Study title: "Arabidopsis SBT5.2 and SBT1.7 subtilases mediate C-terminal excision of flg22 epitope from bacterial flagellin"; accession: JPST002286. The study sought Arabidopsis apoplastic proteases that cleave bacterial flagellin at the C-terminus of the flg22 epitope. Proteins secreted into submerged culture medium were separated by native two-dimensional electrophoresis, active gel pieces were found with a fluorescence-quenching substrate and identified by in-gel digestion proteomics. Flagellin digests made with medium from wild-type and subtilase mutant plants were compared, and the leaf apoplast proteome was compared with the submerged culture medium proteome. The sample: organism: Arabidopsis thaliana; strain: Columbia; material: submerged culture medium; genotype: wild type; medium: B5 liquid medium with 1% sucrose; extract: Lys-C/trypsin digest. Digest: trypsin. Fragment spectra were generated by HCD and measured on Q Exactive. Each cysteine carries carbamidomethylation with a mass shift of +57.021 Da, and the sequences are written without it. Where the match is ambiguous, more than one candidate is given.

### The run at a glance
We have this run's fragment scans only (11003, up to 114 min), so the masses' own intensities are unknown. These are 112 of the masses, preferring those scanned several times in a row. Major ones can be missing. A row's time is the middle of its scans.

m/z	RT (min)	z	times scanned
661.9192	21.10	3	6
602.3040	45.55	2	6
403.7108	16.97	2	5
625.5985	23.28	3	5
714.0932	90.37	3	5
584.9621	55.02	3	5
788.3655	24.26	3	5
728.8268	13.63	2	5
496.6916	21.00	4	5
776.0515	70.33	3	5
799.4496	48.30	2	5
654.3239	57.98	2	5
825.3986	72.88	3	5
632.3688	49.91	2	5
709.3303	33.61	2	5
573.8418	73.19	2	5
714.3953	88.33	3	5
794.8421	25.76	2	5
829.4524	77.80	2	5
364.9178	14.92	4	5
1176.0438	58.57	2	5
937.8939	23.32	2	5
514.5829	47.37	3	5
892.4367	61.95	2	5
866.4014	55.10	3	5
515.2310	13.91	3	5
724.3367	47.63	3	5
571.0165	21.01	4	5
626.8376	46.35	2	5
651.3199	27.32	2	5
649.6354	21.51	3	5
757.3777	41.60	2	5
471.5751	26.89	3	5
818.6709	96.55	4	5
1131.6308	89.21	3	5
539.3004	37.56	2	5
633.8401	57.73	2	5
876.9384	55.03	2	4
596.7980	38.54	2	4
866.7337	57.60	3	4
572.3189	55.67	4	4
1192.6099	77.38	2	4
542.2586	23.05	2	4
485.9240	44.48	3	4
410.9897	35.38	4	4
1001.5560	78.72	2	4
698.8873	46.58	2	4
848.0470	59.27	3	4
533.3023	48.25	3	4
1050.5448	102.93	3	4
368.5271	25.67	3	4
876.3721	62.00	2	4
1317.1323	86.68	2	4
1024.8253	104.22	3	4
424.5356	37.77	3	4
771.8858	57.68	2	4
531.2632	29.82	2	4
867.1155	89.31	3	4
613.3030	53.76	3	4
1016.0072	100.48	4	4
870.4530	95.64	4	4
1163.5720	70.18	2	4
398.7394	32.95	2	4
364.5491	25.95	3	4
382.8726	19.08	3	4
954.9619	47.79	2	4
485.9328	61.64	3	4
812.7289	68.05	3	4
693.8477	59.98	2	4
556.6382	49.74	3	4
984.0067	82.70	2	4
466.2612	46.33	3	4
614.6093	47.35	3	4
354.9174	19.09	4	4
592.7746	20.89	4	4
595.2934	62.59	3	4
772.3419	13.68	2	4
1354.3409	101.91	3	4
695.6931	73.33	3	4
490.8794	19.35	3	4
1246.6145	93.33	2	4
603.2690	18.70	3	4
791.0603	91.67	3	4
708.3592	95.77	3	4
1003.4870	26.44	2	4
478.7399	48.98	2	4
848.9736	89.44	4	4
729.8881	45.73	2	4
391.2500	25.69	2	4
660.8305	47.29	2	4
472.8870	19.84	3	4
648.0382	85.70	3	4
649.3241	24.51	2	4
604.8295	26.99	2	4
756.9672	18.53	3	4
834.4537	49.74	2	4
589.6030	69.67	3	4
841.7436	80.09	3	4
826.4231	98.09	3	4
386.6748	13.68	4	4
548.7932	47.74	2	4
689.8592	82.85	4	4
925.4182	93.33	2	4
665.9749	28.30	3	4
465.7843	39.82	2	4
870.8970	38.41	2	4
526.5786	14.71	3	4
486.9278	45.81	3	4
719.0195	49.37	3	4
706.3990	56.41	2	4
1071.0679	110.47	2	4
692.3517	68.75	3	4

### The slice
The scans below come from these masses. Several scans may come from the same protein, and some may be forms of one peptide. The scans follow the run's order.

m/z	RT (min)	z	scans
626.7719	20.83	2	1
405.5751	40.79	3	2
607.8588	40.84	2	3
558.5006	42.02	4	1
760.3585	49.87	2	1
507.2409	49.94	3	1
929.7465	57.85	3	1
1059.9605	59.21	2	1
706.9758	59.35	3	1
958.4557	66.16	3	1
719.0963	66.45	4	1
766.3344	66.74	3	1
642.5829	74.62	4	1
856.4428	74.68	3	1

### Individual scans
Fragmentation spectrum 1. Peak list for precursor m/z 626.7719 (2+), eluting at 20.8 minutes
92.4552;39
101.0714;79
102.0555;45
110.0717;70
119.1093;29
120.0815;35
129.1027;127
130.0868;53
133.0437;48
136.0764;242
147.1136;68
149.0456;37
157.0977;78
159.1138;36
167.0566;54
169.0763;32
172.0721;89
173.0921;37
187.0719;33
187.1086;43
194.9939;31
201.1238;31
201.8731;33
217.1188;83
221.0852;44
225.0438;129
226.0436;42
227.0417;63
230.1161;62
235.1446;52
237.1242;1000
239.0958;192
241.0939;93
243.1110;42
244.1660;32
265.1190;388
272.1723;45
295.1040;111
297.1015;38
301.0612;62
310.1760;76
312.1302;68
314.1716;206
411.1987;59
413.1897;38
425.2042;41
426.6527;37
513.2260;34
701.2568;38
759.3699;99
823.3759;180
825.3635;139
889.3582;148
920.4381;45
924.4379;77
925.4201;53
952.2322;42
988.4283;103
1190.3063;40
Match: TYVSEM(ox)TDYK
Match probability: 99%
Protein: Pectinesterase inhibitor 7 (PMEI7, Q9SB37, Arabidopsis thaliana)
Explained peaks: 102.0555 imm E | 129.1027 y1-H2O | 130.0868 y1-NH3 | 136.0764 imm Y | 147.1136 y1 | 237.1242 a2 | 265.1190 b2 | 310.1760 y2 | 425.2042 y3 | 825.3635 y7-CH4SO | 889.3582 y7 | 924.4379 y8-CH4SO | 988.4283 y8

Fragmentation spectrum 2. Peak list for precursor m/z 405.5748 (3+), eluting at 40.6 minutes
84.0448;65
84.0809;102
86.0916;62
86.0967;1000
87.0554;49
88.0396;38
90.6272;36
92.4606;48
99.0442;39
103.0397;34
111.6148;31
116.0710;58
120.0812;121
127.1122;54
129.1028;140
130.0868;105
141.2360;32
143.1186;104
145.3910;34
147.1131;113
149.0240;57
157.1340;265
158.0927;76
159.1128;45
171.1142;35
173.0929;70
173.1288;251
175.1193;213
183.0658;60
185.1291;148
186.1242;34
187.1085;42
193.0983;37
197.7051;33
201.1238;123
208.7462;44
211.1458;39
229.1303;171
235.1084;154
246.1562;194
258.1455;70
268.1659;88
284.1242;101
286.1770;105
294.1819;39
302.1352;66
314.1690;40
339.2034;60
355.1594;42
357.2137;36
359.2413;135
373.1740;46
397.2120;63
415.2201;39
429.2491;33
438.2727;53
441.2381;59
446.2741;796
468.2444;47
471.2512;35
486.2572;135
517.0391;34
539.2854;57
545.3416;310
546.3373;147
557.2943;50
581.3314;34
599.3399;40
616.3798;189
Match: LAETALAVSIAR
Match probability: 99%
Protein: Pectinesterase inhibitor 7 (PMEI7, Q9SB37, Arabidopsis thaliana)
Explained peaks: 84.0448 imm E-H2O | 86.0967 imm L/I | 143.1186 internal-AV-CO | 157.1340 a2 | 158.0927 y1-NH3 | 159.1128 internal-VS-CO | 171.1142 internal-AV | 173.0929 internal-TA | 173.1288 internal-SI-CO | 175.1193 y1 | 185.1291 b2 | 187.1085 internal-VS | 201.1238 internal-SI | 229.1303 y2-NH3 | 246.1562 y2 | 258.1455 internal-AVS | 284.1242 internal-AET-H2O | 286.1770 a3 | 302.1352 internal-AET | 314.1690 b3 | 357.2137 internal-TALA | 359.2413 y3 | 373.1740 internal-AETA | 397.2120 b4-H2O | 415.2201 b4 | 429.2491 y4-NH3 | 446.2741 y4 | 468.2444 b5-H2O | 486.2572 b5 | 545.3416 y5 | 581.3314 b6-H2O | 599.3399 b6 | 616.3798 y6

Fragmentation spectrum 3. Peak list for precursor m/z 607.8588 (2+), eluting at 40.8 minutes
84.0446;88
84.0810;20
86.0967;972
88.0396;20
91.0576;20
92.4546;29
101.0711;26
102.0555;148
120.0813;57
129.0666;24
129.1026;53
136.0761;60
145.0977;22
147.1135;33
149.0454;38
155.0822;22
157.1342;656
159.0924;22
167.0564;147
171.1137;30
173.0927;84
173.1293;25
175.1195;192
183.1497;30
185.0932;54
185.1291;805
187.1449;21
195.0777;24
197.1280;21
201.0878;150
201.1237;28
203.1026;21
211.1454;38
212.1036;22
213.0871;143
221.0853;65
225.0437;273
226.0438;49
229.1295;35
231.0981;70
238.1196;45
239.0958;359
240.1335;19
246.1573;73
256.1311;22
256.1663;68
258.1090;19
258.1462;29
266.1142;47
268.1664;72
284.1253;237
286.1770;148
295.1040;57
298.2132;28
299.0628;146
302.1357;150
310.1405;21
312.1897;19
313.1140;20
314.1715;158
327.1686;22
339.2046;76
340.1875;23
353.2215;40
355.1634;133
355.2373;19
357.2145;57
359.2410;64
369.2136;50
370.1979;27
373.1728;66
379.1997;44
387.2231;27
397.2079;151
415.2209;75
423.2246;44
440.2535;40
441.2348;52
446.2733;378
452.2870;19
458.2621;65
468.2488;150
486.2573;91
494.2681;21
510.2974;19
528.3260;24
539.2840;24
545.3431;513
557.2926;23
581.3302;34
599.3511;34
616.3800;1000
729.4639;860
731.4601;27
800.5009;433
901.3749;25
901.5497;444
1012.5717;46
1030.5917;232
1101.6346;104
The same neutral mass as scan 2, at another charge and at about the same time. The peaks in common include that scan's b4, b5, y1, y2, y3, y4, y5 and y6.
Match: LAETALAVSIAR
Match probability: 99%
Protein: Pectinesterase inhibitor 7 (PMEI7, Q9SB37, Arabidopsis thaliana)
Explained peaks: 84.0446 imm E-H2O | 86.0967 imm L/I | 102.0555 imm E | 145.0977 internal-TA-CO | 155.0822 internal-TA-H2O | 157.1342 a2 | 171.1137 internal-AV | 173.0927 internal-TA | 173.1293 internal-SI-CO | 175.1195 y1 | 185.1291 b2 | 201.0878 internal-AE | 201.1237 internal-SI | 203.1026 internal-ET-CO | 213.0871 internal-ET-H2O | 229.1295 y2-NH3 | 231.0981 internal-ET | 240.1335 internal-AVS-H2O | 246.1573 y2 | 256.1663 internal-ALA | 258.1462 internal-AVS | 284.1253 internal-AET-H2O | 286.1770 a3 | 302.1357 internal-AET | 314.1715 b3 | 355.2373 internal-ALAV | 357.2145 internal-TALA | 359.2410 y3 | 373.1728 internal-AETA | 387.2231 a4 | 397.2079 b4-H2O | 415.2209 b4 | 446.2733 y4 | 458.2621 a5 | 468.2488 b5-H2O | 486.2573 b5 | 545.3431 y5 | 581.3302 b6-H2O | 616.3800 y6 | 729.4639 y7 | 800.5009 y8 | 901.5497 y9 | 1030.5917 y10 | 1101.6346 y11

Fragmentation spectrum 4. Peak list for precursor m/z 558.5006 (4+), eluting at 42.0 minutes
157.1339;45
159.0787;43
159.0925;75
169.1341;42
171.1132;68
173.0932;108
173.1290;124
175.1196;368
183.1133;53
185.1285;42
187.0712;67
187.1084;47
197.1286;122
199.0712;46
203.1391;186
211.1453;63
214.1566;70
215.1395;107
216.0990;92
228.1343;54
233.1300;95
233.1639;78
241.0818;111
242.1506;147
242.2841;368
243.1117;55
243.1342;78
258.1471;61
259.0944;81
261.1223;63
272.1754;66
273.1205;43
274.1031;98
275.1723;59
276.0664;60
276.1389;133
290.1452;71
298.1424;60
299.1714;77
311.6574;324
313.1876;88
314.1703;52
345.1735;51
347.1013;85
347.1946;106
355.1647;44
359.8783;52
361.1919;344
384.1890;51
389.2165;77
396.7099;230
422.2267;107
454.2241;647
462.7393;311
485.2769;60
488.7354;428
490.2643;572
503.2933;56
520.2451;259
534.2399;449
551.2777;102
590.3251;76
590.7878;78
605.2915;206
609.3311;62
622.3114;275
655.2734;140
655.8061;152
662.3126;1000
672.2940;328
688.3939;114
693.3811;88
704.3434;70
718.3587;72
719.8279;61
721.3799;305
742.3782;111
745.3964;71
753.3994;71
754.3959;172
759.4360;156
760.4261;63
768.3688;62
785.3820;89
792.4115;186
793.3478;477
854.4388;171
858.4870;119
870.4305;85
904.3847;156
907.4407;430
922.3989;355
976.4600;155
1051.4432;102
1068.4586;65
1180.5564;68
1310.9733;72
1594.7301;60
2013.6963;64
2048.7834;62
Match: RQHEAVADCLEEMGDTVDR
Match probability: 99%
Protein: Pectinesterase inhibitor 7 (PMEI7, Q9SB37, Arabidopsis thaliana)
Explained peaks: 159.0787 internal-AD-CO | 171.1132 internal-AV | 175.1196 y1 | 187.0712 internal-AD | 215.1395 internal-LE-CO | 241.0818 internal-EE-H2O | 242.1506 internal-AVA | 243.1342 internal-LE | 259.0944 internal-EE | 273.1205 y2-NH3 | 274.1031 internal-GDT | 276.0664 internal-DC | 276.1389 b4++ | 290.1452 y2 | 311.6574 b5++ | 347.1013 internal-ADC | 361.1919 b6++ | 389.2165 y3 | 396.7099 b7++ | 422.2267 b3 | 454.2241 b8++ | 490.2643 y4 | 534.2399 b9++ | 551.2777 b4 | 590.7878 b10++ | 605.2915 y5 | 622.3114 b5 | 662.3126 y6 | 693.3811 a6 | 704.3434 b6-NH3 | 719.8279 b12++ | 721.3799 b6 | 792.4115 b7 | 793.3478 y7 | 904.3847 y8-H2O | 907.4407 b8 | 922.3989 y8 | 1051.4432 y9 | 1180.5564 b10

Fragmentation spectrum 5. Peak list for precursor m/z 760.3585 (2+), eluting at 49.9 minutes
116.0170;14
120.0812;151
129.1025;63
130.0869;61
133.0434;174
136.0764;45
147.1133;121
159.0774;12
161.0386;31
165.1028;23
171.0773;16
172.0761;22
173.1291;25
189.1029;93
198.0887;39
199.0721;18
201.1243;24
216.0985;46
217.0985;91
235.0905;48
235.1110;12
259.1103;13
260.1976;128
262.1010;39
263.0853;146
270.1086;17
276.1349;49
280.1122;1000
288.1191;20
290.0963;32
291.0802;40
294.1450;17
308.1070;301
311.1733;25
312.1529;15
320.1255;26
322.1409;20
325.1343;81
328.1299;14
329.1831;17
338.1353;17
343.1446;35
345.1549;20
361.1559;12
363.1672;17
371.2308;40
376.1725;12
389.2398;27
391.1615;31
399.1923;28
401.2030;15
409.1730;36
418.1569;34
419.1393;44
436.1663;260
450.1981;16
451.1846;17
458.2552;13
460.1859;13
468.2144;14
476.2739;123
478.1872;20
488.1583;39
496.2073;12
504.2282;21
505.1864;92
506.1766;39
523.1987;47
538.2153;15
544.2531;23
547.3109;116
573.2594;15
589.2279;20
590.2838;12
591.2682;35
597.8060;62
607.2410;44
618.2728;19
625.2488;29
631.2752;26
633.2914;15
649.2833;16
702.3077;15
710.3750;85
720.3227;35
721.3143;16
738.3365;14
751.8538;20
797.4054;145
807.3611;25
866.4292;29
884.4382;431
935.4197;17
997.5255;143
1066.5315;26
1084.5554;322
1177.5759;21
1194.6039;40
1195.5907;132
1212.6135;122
Match: CFQSLSSYASEIK
Match probability: 99%
Protein: Pectinesterase inhibitor 7 (PMEI7, Q9SB37, Arabidopsis thaliana)
Explained peaks: 120.0812 imm F | 129.1025 y1-H2O | 130.0869 y1-NH3 | 133.0434 a1 | 136.0764 imm Y | 147.1133 y1 | 159.0774 internal-AS | 173.1291 internal-SL-CO | 198.0887 internal-QS-H2O | 201.1243 internal-SL | 216.0985 internal-QS | 260.1976 y2 | 270.1086 internal-ASE-H2O | 276.1349 internal-FQ | 280.1122 a2 | 288.1191 internal-ASE | 290.0963 b2-H2O | 308.1070 b2 | 311.1733 internal-QSL-H2O | 320.1255 internal-SSY-H2O | 322.1409 internal-SYA | 329.1831 internal-QSL | 338.1353 internal-SSY | 345.1549 internal-FQS-H2O | 363.1672 internal-FQS | 371.2308 y3-H2O | 389.2398 y3 | 401.2030 internal-ASEI | 409.1730 internal-SSYA | 418.1569 b3-H2O | 419.1393 b3-NH3 | 436.1663 b3 | 451.1846 internal-YASE | 476.2739 y4 | 505.1864 b4-H2O | 506.1766 b4-NH3 | 523.1987 b4 | 547.3109 y5 | 597.8060 y11-H2O++ | 618.2728 b5-H2O | 710.3750 y6 | 751.8538 parent-NH3++ | 797.4054 y7 | 866.4292 y8-H2O | 884.4382 y8 | 997.5255 y9 | 1084.5554 y10 | 1194.6039 y11-H2O | 1195.5907 y11-NH3 | 1212.6135 y11

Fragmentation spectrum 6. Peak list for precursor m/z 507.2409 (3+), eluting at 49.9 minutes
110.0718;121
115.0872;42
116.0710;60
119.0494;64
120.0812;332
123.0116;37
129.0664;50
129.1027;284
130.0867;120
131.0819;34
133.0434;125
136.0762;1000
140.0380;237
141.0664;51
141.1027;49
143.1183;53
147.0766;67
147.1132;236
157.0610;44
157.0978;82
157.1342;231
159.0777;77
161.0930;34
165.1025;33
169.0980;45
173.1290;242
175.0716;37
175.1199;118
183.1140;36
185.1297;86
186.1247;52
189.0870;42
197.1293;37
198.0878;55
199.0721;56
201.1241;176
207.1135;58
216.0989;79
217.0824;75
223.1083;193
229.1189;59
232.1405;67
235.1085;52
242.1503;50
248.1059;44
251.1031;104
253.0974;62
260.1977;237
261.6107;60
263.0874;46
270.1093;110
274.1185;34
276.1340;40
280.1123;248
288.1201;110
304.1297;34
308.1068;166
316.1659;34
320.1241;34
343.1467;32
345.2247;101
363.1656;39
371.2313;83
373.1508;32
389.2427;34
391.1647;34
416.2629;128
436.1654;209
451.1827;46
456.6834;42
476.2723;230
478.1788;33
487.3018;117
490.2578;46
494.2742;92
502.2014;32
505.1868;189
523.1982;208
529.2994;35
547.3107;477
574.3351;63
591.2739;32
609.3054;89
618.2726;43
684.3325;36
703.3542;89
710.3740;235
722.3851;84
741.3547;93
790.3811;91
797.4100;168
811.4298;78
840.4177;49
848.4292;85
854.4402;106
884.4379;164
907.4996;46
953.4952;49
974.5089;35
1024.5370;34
Same neutral mass as scan 5, at another charge and at about the same time. The peaks in common include scan 5's y1, y2, y3, y4, y5, y6, y7 and y8.
Match: CFQSLSSYASEIK
Match probability: 99%
Protein: Pectinesterase inhibitor 7 (PMEI7, Q9SB37, Arabidopsis thaliana)
Explained peaks: 120.0812 imm F | 129.1027 y1-H2O | 130.0867 y1-NH3 | 131.0819 internal-AS-CO | 133.0434 a1 | 136.0762 imm Y | 141.0664 internal-AS-H2O | 147.0766 internal-SS-CO | 147.1132 y1 | 157.0610 internal-SS-H2O | 159.0777 internal-AS | 173.1290 internal-SL-CO | 175.0716 internal-SS | 183.1140 internal-SL-H2O | 189.0870 internal-SE-CO | 198.0878 internal-QS-H2O | 199.0721 internal-SE-H2O | 201.1241 internal-SL | 207.1135 internal-YA-CO | 216.0989 internal-QS | 217.0824 internal-SE | 223.1083 internal-SY-CO | 235.1085 internal-YA | 251.1031 internal-SY | 260.1977 y2 | 270.1093 internal-ASE-H2O | 276.1340 internal-FQ | 280.1123 a2 | 288.1201 internal-ASE | 308.1068 b2 | 363.1656 internal-FQS | 371.2313 y3-H2O | 389.2427 y3 | 436.1654 b3 | 451.1827 internal-YASE | 476.2723 y4 | 490.2578 y9-H2O++ | 505.1868 b4-H2O | 523.1982 b4 | 529.2994 y5-H2O | 547.3107 y5 | 618.2726 b5-H2O | 710.3740 y6 | 797.4100 y7 | 884.4379 y8

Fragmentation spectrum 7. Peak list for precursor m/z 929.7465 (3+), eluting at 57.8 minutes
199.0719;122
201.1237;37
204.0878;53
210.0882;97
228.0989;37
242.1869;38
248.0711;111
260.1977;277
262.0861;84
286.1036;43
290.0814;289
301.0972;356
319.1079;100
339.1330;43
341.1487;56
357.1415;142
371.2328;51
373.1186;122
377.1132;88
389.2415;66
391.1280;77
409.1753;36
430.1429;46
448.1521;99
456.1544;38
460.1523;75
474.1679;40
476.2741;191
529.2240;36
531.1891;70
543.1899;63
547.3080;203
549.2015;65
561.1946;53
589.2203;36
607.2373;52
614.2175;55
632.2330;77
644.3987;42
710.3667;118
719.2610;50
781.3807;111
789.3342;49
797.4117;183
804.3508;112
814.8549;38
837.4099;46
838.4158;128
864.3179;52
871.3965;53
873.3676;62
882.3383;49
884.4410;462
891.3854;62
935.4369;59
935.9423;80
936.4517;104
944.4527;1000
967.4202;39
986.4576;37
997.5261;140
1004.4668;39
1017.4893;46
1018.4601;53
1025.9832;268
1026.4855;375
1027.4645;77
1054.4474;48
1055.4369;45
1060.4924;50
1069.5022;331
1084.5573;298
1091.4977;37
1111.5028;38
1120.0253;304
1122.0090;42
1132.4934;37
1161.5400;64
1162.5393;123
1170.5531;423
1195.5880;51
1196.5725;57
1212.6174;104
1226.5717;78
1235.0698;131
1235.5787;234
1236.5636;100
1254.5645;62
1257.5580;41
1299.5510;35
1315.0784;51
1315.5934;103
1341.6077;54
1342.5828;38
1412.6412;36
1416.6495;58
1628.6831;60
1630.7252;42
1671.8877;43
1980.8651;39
Relative to scan 5, the neutral mass is about 1267.52 Da heavier. The peaks in common include that scan's y3, y4, y5, y7, y8, y9, y10 and y11.
Match: ASCETTSYPDRCFQSLSSYASEIK
Match probability: 99%
Protein: Pectinesterase inhibitor 7 (PMEI7, Q9SB37, Arabidopsis thaliana)
Explained peaks: 201.1237 internal-SL | 242.1869 y2-H2O | 248.0711 internal-SC | 260.1977 y2 | 262.0861 internal-CE-CO | 290.0814 internal-CE | 301.0972 b3-H2O | 319.1079 b3 | 371.2328 y3-H2O | 373.1186 internal-CET-H2O | 377.1132 internal-SCE | 389.2415 y3 | 391.1280 internal-CET | 409.1753 internal-SSYA | 430.1429 b4-H2O | 448.1521 b4 | 476.2741 y4 | 529.2240 internal-PDRC | 531.1891 b5-H2O | 547.3080 y5 | 549.2015 b5 | 632.2330 b6-H2O | 797.4117 y7 | 804.3508 internal-PDRCFQ | 838.4158 y14++ | 882.3383 b8-H2O | 884.4410 y8 | 935.9423 y16-NH3++ | 936.4517 y16-NH3++ 13C | 944.4527 y16++ | 997.5261 y9 | 1025.9832 y17++ | 1026.4855 y17++ 13C | 1060.4924 y18-H2O++ | 1069.5022 y18++ | 1084.5573 y10 | 1111.5028 y19-NH3++ | 1120.0253 y19++ | 1161.5400 y20-H2O++ | 1170.5531 y20++ | 1195.5880 y11-NH3 | 1212.6174 y11 | 1226.5717 y21-NH3++ | 1235.0698 y21++ | 1235.5787 y21++ 13C | 1315.0784 y22++

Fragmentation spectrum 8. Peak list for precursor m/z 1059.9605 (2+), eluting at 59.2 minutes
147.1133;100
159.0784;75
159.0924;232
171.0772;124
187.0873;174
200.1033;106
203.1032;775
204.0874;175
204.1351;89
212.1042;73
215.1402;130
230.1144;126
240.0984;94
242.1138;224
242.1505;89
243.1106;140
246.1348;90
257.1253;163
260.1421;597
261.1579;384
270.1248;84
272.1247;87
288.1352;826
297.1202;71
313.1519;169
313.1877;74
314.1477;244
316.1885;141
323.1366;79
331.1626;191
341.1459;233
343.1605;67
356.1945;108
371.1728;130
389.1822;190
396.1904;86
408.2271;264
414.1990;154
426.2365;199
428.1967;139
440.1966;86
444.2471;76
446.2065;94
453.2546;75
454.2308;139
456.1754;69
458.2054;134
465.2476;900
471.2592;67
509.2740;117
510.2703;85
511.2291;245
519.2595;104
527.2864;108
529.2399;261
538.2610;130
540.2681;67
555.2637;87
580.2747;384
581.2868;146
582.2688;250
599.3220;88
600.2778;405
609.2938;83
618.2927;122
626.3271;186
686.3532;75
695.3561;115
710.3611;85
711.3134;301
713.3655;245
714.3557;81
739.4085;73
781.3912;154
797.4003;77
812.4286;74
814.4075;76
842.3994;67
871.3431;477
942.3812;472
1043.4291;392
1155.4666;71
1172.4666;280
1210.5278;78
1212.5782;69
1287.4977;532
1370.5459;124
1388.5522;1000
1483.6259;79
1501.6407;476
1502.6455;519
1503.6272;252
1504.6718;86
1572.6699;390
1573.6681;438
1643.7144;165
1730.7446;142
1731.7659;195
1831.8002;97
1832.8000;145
Match: TWTSAALTDETACMDGFGGK
Match probability: 99%
Protein: Pectinesterase inhibitor 7 (PMEI7, Q9SB37, Arabidopsis thaliana)
Explained peaks: 147.1133 y1 | 159.0784 internal-SA | 159.0924 imm W | 204.1351 y2 | 212.1042 internal-SAA-H2O | 215.1402 internal-LT | 230.1144 internal-SAA | 260.1421 a2 | 261.1579 y3 | 270.1248 b2-H2O | 288.1352 b2 | 331.1626 internal-TSAA | 371.1728 b3-H2O | 389.1822 b3 | 408.2271 y4 | 446.2065 internal-WTSA | 458.2054 b4-H2O | 465.2476 y5 | 529.2399 b5-H2O | 580.2747 y6 | 600.2778 b6-H2O | 618.2927 b6 | 711.3134 y7 | 713.3655 b7-H2O | 814.4075 b8-H2O | 871.3431 y8 | 942.3812 y9 | 1043.4291 y10 | 1155.4666 y11-NH3 | 1172.4666 y11 | 1287.4977 y12 | 1370.5459 y13-H2O | 1388.5522 y13 | 1483.6259 y14-H2O | 1501.6407 y14 | 1502.6455 y14 13C | 1572.6699 y15 | 1573.6681 y15 13C | 1643.7144 y16 | 1730.7446 y17 | 1831.8002 y18 | 1832.8000 y18 13C

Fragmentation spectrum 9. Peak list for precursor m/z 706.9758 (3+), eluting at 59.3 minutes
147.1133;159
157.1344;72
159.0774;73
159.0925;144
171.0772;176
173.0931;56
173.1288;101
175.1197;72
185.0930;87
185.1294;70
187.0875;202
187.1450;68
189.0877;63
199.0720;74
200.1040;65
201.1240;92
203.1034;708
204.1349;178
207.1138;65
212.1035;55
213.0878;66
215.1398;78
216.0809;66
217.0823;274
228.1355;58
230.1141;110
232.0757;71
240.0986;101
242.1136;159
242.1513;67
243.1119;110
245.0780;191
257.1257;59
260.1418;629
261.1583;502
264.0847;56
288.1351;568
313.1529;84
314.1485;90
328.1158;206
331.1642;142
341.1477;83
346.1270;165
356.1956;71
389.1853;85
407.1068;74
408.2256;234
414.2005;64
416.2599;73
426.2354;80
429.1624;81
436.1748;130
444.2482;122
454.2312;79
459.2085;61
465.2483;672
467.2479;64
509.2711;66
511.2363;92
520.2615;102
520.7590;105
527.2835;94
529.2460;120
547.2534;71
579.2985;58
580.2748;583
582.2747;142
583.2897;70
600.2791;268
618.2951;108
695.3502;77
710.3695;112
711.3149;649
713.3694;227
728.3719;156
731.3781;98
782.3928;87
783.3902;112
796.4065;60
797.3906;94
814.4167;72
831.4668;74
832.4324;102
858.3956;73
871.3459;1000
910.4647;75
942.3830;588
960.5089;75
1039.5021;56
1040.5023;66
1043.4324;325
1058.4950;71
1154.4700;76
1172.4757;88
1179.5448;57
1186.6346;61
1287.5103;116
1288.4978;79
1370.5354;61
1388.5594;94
Same neutral mass as scan 8, in a different charge state and at about the same time. Recurring here: that scan's y6, y7, y8, y9, y10, y11, y12 and y13.
Match: TWTSAALTDETACMDGFGGK
Match probability: 99%
Protein: Pectinesterase inhibitor 7 (PMEI7, Q9SB37, Arabidopsis thaliana)
Explained peaks: 147.1133 y1 | 157.1344 internal-AL-CO | 159.0774 internal-SA | 159.0925 imm W | 171.0772 internal-TS-H2O | 173.0931 internal-TA | 185.1294 internal-AL | 187.1450 internal-LT-CO | 189.0877 internal-TS | 199.0720 internal-TD-H2O | 204.1349 y2 | 212.1035 internal-SAA-H2O | 215.1398 internal-LT | 217.0823 internal-TD | 230.1141 internal-SAA | 232.0757 internal-AC | 245.0780 internal-DE | 260.1418 a2 | 261.1583 y3 | 288.1351 b2 | 328.1158 internal-TDE-H2O | 331.1642 internal-TSAA | 346.1270 internal-TDE | 389.1853 b3 | 407.1068 internal-CMD | 408.2256 y4 | 436.1748 y8++ | 459.2085 internal-LTDE | 465.2483 y5 | 529.2460 b5-H2O | 547.2534 b5 | 580.2748 y6 | 600.2791 b6-H2O | 618.2951 b6 | 711.3149 y7 | 713.3694 b7-H2O | 731.3781 b7 | 814.4167 b8-H2O | 871.3459 y8 | 942.3830 y9 | 1043.4324 y10 | 1154.4700 y11-H2O | 1172.4757 y11 | 1287.5103 y12 | 1370.5354 y13-H2O | 1388.5594 y13

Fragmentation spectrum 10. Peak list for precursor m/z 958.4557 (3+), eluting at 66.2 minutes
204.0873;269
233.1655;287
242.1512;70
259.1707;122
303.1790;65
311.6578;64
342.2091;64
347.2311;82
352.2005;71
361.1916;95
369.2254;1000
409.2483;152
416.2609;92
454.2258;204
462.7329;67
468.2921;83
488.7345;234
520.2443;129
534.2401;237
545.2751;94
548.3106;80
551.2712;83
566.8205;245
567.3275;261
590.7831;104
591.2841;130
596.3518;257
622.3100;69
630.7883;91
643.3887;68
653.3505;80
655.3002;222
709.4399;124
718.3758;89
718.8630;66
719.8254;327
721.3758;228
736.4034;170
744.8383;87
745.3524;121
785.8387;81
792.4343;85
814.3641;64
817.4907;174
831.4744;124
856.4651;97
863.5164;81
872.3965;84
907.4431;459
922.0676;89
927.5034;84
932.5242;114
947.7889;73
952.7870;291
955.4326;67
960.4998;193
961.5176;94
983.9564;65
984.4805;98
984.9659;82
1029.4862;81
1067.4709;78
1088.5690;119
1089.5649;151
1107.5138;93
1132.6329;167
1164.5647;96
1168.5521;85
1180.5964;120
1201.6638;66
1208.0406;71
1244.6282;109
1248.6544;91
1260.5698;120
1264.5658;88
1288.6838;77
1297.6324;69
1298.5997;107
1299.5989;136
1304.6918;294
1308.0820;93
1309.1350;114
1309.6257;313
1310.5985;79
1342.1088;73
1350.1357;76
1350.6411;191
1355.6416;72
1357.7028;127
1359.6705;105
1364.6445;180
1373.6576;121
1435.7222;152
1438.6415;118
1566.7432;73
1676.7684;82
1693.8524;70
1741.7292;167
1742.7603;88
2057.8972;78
Compared with scan 4, this peptide measures about 642.37 Da heavier. Recurring here: that scan's b5++, b6, b6++, b8, b8++, b9++, b10++ and b12++. Moved by the same mass: that scan's y1 to 817.4907 (y7 here), y2 to 932.5242 (y8 here), y4 to 1132.6329 (y10 here), y6 to 1304.6918 (y12 here), y7 to 1435.7222 (y13 here).
Match: RQHEAVADCLEEMGDTVDRLSNSLK
Match probability: 99%
Protein: Pectinesterase inhibitor 7 (PMEI7, Q9SB37, Arabidopsis thaliana)
Explained peaks: 242.1512 internal-AVA | 311.6578 b5++ | 347.2311 y3 | 361.1916 b6++ | 409.2483 y7++ | 454.2258 b8++ | 534.2401 b9++ | 548.3106 y5 | 551.2712 b4 | 566.8205 y10++ | 567.3275 y10++ 13C | 590.7831 b10++ | 591.2841 b10++ 13C | 622.3100 b5 | 643.3887 y6-H2O | 655.3002 b11++ | 718.3758 y13++ | 719.8254 b12++ | 721.3758 b6 | 817.4907 y7 | 907.4431 b8 | 932.5242 y8 | 952.7870 parent-NH3+++ | 983.9564 y17++ | 1067.4709 b9 | 1132.6329 y10 | 1298.5997 b23-H2O++ | 1304.6918 y12 | 1350.1357 y24-H2O++ | 1350.6411 y24-NH3++ | 1435.7222 y13 | 1438.6415 b12 | 1676.7684 y15-NH3 | 1741.7292 b15

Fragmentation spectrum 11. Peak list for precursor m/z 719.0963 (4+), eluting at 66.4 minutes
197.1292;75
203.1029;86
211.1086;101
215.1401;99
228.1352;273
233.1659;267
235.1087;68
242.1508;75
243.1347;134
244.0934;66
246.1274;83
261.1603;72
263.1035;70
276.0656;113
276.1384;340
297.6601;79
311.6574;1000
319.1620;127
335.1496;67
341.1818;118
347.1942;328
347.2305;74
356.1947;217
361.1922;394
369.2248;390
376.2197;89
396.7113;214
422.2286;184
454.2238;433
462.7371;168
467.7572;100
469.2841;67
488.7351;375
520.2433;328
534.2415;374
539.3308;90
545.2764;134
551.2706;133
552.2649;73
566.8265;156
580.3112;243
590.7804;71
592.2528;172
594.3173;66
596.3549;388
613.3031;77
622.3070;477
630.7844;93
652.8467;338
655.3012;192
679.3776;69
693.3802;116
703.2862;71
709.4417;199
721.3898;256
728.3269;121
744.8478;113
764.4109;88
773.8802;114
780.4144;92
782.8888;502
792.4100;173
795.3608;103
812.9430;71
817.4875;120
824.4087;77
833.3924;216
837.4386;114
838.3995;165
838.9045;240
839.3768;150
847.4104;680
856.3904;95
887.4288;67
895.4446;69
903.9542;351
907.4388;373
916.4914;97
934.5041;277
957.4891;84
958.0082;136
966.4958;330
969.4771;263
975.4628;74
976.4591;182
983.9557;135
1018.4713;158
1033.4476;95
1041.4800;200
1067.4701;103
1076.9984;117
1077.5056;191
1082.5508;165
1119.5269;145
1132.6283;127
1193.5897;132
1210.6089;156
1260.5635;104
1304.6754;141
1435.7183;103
Same neutral mass as scan 10, in a different charge state and at about the same time. The peaks in common include that scan's b11++, y3, y7, y10, y10++, y12, y13 and y17++.
Match: RQHEAVADCLEEMGDTVDRLSNSLK
Match probability: 99%
Protein: Pectinesterase inhibitor 7 (PMEI7, Q9SB37, Arabidopsis thaliana)
Explained peaks: 203.1029 b3-NH3++ | 215.1401 internal-LE-CO | 242.1508 internal-AVA | 243.1347 internal-LE | 276.0656 internal-DC | 276.1384 b4++ | 311.6574 b5++ | 347.2305 y3 | 361.1922 b6++ | 396.7113 b7++ | 422.2286 b3 | 454.2238 b8++ | 534.2415 b9++ | 551.2706 b4 | 566.8265 y10++ | 590.7804 b10++ | 622.3070 b5 | 652.8467 y12++ | 655.3012 b11++ | 773.8802 y14-H2O++ | 782.8888 y14++ | 792.4100 b7 | 817.4875 y7 | 838.3995 y15-H2O++ | 838.9045 y15-NH3++ | 847.4104 y15++ | 895.4446 y16-NH3++ | 903.9542 y16++ | 907.4388 b8 | 975.4628 y17-NH3++ | 983.9557 y17++ | 1041.4800 y18++ | 1067.4701 b9 | 1076.9984 y19++ | 1077.5056 y19++ 13C | 1132.6283 y10 | 1304.6754 y12 | 1435.7183 y13

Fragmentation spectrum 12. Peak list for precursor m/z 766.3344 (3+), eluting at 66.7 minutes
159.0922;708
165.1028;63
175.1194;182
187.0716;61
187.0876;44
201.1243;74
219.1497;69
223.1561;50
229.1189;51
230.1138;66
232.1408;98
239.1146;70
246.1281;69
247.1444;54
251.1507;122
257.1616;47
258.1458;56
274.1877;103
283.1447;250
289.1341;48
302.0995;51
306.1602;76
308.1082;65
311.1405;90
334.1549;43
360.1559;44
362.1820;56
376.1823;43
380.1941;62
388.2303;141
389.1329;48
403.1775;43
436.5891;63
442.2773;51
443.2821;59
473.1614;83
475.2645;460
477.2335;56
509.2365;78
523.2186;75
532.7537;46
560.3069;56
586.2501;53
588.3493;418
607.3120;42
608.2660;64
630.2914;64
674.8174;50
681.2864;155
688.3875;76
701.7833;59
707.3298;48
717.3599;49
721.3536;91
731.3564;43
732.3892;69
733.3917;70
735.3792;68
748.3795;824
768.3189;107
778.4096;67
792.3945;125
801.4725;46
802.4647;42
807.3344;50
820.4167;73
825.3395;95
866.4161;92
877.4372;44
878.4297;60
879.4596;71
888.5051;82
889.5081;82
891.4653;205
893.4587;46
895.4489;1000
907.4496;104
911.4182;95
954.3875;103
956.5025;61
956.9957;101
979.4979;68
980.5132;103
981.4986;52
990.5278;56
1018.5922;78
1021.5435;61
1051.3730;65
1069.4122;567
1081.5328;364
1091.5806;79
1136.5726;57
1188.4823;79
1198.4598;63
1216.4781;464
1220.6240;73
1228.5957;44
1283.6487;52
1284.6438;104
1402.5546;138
Match: HLEEGDSGEDFWFCLSNVR
Match probability: 99%
Protein: Pectinesterase inhibitor 7 (PMEI7, Q9SB37, Arabidopsis thaliana)
Explained peaks: 159.0922 imm W | 175.1194 y1 | 187.0716 internal-EG | 201.1243 internal-LS | 223.1561 a2 | 251.1507 b2 | 257.1616 y2-NH3 | 274.1877 y2 | 302.0995 internal-EGD | 306.1602 internal-FW-CO | 308.1082 internal-FC | 334.1549 internal-FW | 362.1820 b3-H2O | 380.1941 b3 | 388.2303 y3 | 389.1329 internal-EGDS | 475.2645 y4 | 509.2365 b4 | 532.7537 y8-NH3++ | 588.3493 y5 | 681.2864 b6 | 701.7833 b12++ | 731.3564 y6-NH3 | 748.3795 y6 | 768.3189 b7 | 807.3344 b8-H2O | 825.3395 b8 | 877.4372 y7-H2O | 878.4297 y7-NH3 | 895.4489 y7 | 954.3875 b9 | 1069.4122 b10 | 1081.5328 y8 | 1188.4823 a11 | 1198.4598 b11-H2O | 1216.4781 b11 | 1228.5957 y9 | 1402.5546 b12

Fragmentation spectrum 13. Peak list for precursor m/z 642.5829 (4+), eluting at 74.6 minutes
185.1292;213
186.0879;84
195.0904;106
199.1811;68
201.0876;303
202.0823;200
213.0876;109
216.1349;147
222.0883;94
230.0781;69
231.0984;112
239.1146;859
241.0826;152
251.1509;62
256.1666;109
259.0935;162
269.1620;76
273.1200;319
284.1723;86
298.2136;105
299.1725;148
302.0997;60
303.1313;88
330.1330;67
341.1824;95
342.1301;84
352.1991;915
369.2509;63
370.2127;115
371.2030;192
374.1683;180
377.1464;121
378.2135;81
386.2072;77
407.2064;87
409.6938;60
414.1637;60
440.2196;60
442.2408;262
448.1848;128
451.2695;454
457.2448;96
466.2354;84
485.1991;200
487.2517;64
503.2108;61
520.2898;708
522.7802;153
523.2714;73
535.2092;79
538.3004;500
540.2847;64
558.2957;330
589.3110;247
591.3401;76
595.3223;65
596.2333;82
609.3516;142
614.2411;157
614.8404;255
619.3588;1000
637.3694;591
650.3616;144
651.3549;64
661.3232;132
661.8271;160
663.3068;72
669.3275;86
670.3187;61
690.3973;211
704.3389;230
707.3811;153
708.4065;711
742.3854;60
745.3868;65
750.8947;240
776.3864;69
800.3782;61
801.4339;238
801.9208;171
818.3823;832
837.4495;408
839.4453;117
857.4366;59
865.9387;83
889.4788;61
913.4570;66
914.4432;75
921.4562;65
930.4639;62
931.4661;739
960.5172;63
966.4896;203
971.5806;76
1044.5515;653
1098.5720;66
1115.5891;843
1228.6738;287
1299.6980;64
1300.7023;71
Match: THIVSVAEETSNALALINDFASKH
Match probability: 99%
Protein: Pectinesterase inhibitor 7 (PMEI7, Q9SB37, Arabidopsis thaliana)
Explained peaks: 185.1292 internal-AL | 186.0879 internal-NA | 201.0876 internal-AE | 202.0823 internal-SN | 213.0876 internal-ET-H2O | 216.1349 internal-SK | 230.0781 internal-ND | 231.0984 internal-ET | 239.1146 b2 | 241.0826 internal-EE-H2O | 251.1509 internal-HI | 256.1666 internal-ALA | 259.0935 internal-EE | 273.1200 internal-SNA | 284.1723 y2 | 298.2136 internal-LAL | 299.1725 internal-NAL | 303.1313 internal-TSN | 330.1330 internal-AEE | 352.1991 b3 | 369.2509 internal-ALAL | 370.2127 internal-NALA | 371.2030 y3 | 374.1683 internal-TSNA | 377.1464 internal-NDF | 386.2072 internal-SNAL | 409.6938 y7++ | 442.2408 y4 | 448.1848 internal-NDFA | 451.2695 b4 | 466.2354 y8++ | 520.2898 b5-H2O | 522.7802 y9++ | 538.3004 b5 | 558.2957 y10++ | 589.3110 y5 | 614.8404 y11++ | 619.3588 b6-H2O | 637.3694 b6 | 650.3616 y12++ | 661.3232 b13-H2O++ | 661.8271 b13-H2O++ 13C | 690.3973 b7-H2O | 704.3389 y6 | 707.3811 y13++ | 708.4065 b7 | 742.3854 y14-NH3++ | 750.8947 y14++ | 800.3782 y7-H2O | 818.3823 y7 | 837.4495 b8 | 857.4366 y16-NH3++ | 865.9387 y16++ | 913.4570 y8-H2O | 914.4432 y8-NH3 | 921.4562 y17-H2O++ | 930.4639 y17++ | 931.4661 y8 | 966.4896 b9 | 1044.5515 y9 | 1115.5891 y10 | 1228.6738 y11

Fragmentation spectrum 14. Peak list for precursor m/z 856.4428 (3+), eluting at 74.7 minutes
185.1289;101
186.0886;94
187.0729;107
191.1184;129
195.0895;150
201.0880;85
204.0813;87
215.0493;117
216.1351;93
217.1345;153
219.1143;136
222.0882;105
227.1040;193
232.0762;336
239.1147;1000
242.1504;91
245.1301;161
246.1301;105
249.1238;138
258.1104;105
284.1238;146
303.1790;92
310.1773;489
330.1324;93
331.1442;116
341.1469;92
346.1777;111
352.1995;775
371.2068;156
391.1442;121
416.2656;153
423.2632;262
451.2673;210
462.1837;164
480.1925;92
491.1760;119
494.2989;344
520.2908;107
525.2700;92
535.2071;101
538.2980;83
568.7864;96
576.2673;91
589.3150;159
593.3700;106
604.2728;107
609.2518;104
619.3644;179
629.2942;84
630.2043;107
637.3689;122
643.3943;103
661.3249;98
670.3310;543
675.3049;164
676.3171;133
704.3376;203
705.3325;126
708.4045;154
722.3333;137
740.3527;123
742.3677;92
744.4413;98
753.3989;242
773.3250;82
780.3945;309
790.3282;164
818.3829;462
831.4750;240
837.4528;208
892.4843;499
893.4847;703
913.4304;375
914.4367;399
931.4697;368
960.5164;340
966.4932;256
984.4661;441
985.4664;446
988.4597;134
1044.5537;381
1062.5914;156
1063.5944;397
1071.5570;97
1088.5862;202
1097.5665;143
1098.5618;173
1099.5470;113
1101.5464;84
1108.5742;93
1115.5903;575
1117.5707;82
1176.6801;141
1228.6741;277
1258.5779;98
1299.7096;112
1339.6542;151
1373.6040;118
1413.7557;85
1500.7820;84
The same neutral mass as scan 13, in a different charge state and at about the same time. Shared peaks include scan 13's y3, y5, y6, y7, y8, y9, y10 and y11.
Match: THIVSVAEETSNALALINDFASKH
Match probability: 99%
Protein: Pectinesterase inhibitor 7 (PMEI7, Q9SB37, Arabidopsis thaliana)
Explained peaks: 185.1289 internal-AL | 186.0886 internal-NA | 191.1184 internal-FA-CO | 201.0880 internal-AE | 216.1351 internal-SK | 217.1345 b4-H2O++ | 219.1143 internal-FA | 239.1147 b2 | 330.1324 internal-AEE | 352.1995 b3 | 371.2068 y3 | 451.2673 b4 | 520.2908 b5-H2O | 525.2700 b10-H2O++ | 538.2980 b5 | 568.7864 b11-H2O++ | 589.3150 y5 | 619.3644 b6-H2O | 637.3689 b6 | 661.3249 b13-H2O++ | 670.3310 b13++ | 704.3376 y6 | 708.4045 b7 | 818.3829 y7 | 837.4528 b8 | 914.4367 y8-NH3 | 931.4697 y8 | 966.4932 b9 | 1044.5537 y9 | 1098.5618 y10-NH3 | 1108.5742 y21++ | 1115.5903 y10 | 1228.6741 y11 | 1299.7096 y12 | 1339.6542 b13 | 1413.7557 y13 | 1500.7820 y14

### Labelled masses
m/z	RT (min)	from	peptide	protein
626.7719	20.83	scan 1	TYVSEM(ox)TDYK	PMEI7
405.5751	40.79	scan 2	LAETALAVSIAR	PMEI7
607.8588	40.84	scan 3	LAETALAVSIAR	PMEI7
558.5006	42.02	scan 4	RQHEAVADCLEEMGDTVDR	PMEI7
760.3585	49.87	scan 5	CFQSLSSYASEIK	PMEI7
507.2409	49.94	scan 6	CFQSLSSYASEIK	PMEI7
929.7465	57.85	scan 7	ASCETTSYPDRCFQSLSSYASEIK	PMEI7
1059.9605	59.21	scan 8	TWTSAALTDETACMDGFGGK	PMEI7
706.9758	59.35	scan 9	TWTSAALTDETACMDGFGGK	PMEI7
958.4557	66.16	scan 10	RQHEAVADCLEEMGDTVDRLSNSLK	PMEI7
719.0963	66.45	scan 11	RQHEAVADCLEEMGDTVDRLSNSLK	PMEI7
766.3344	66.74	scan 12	HLEEGDSGEDFWFCLSNVR	PMEI7
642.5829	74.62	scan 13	THIVSVAEETSNALALINDFASKH	PMEI7
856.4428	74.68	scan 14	THIVSVAEETSNALALINDFASKH	PMEI7

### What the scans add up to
- Scans 1, 2, 3, 4, 5, 6, 7, 8, 9, 10, 11, 12, 13 and 14: 9 peptides of Pectinesterase inhibitor 7 (PMEI7, Q9SB37, Arabidopsis thaliana). These scans cover residues 40-63, 69-80, 86-95, 100-124, 128-166 and 178-201 of its 201 residues.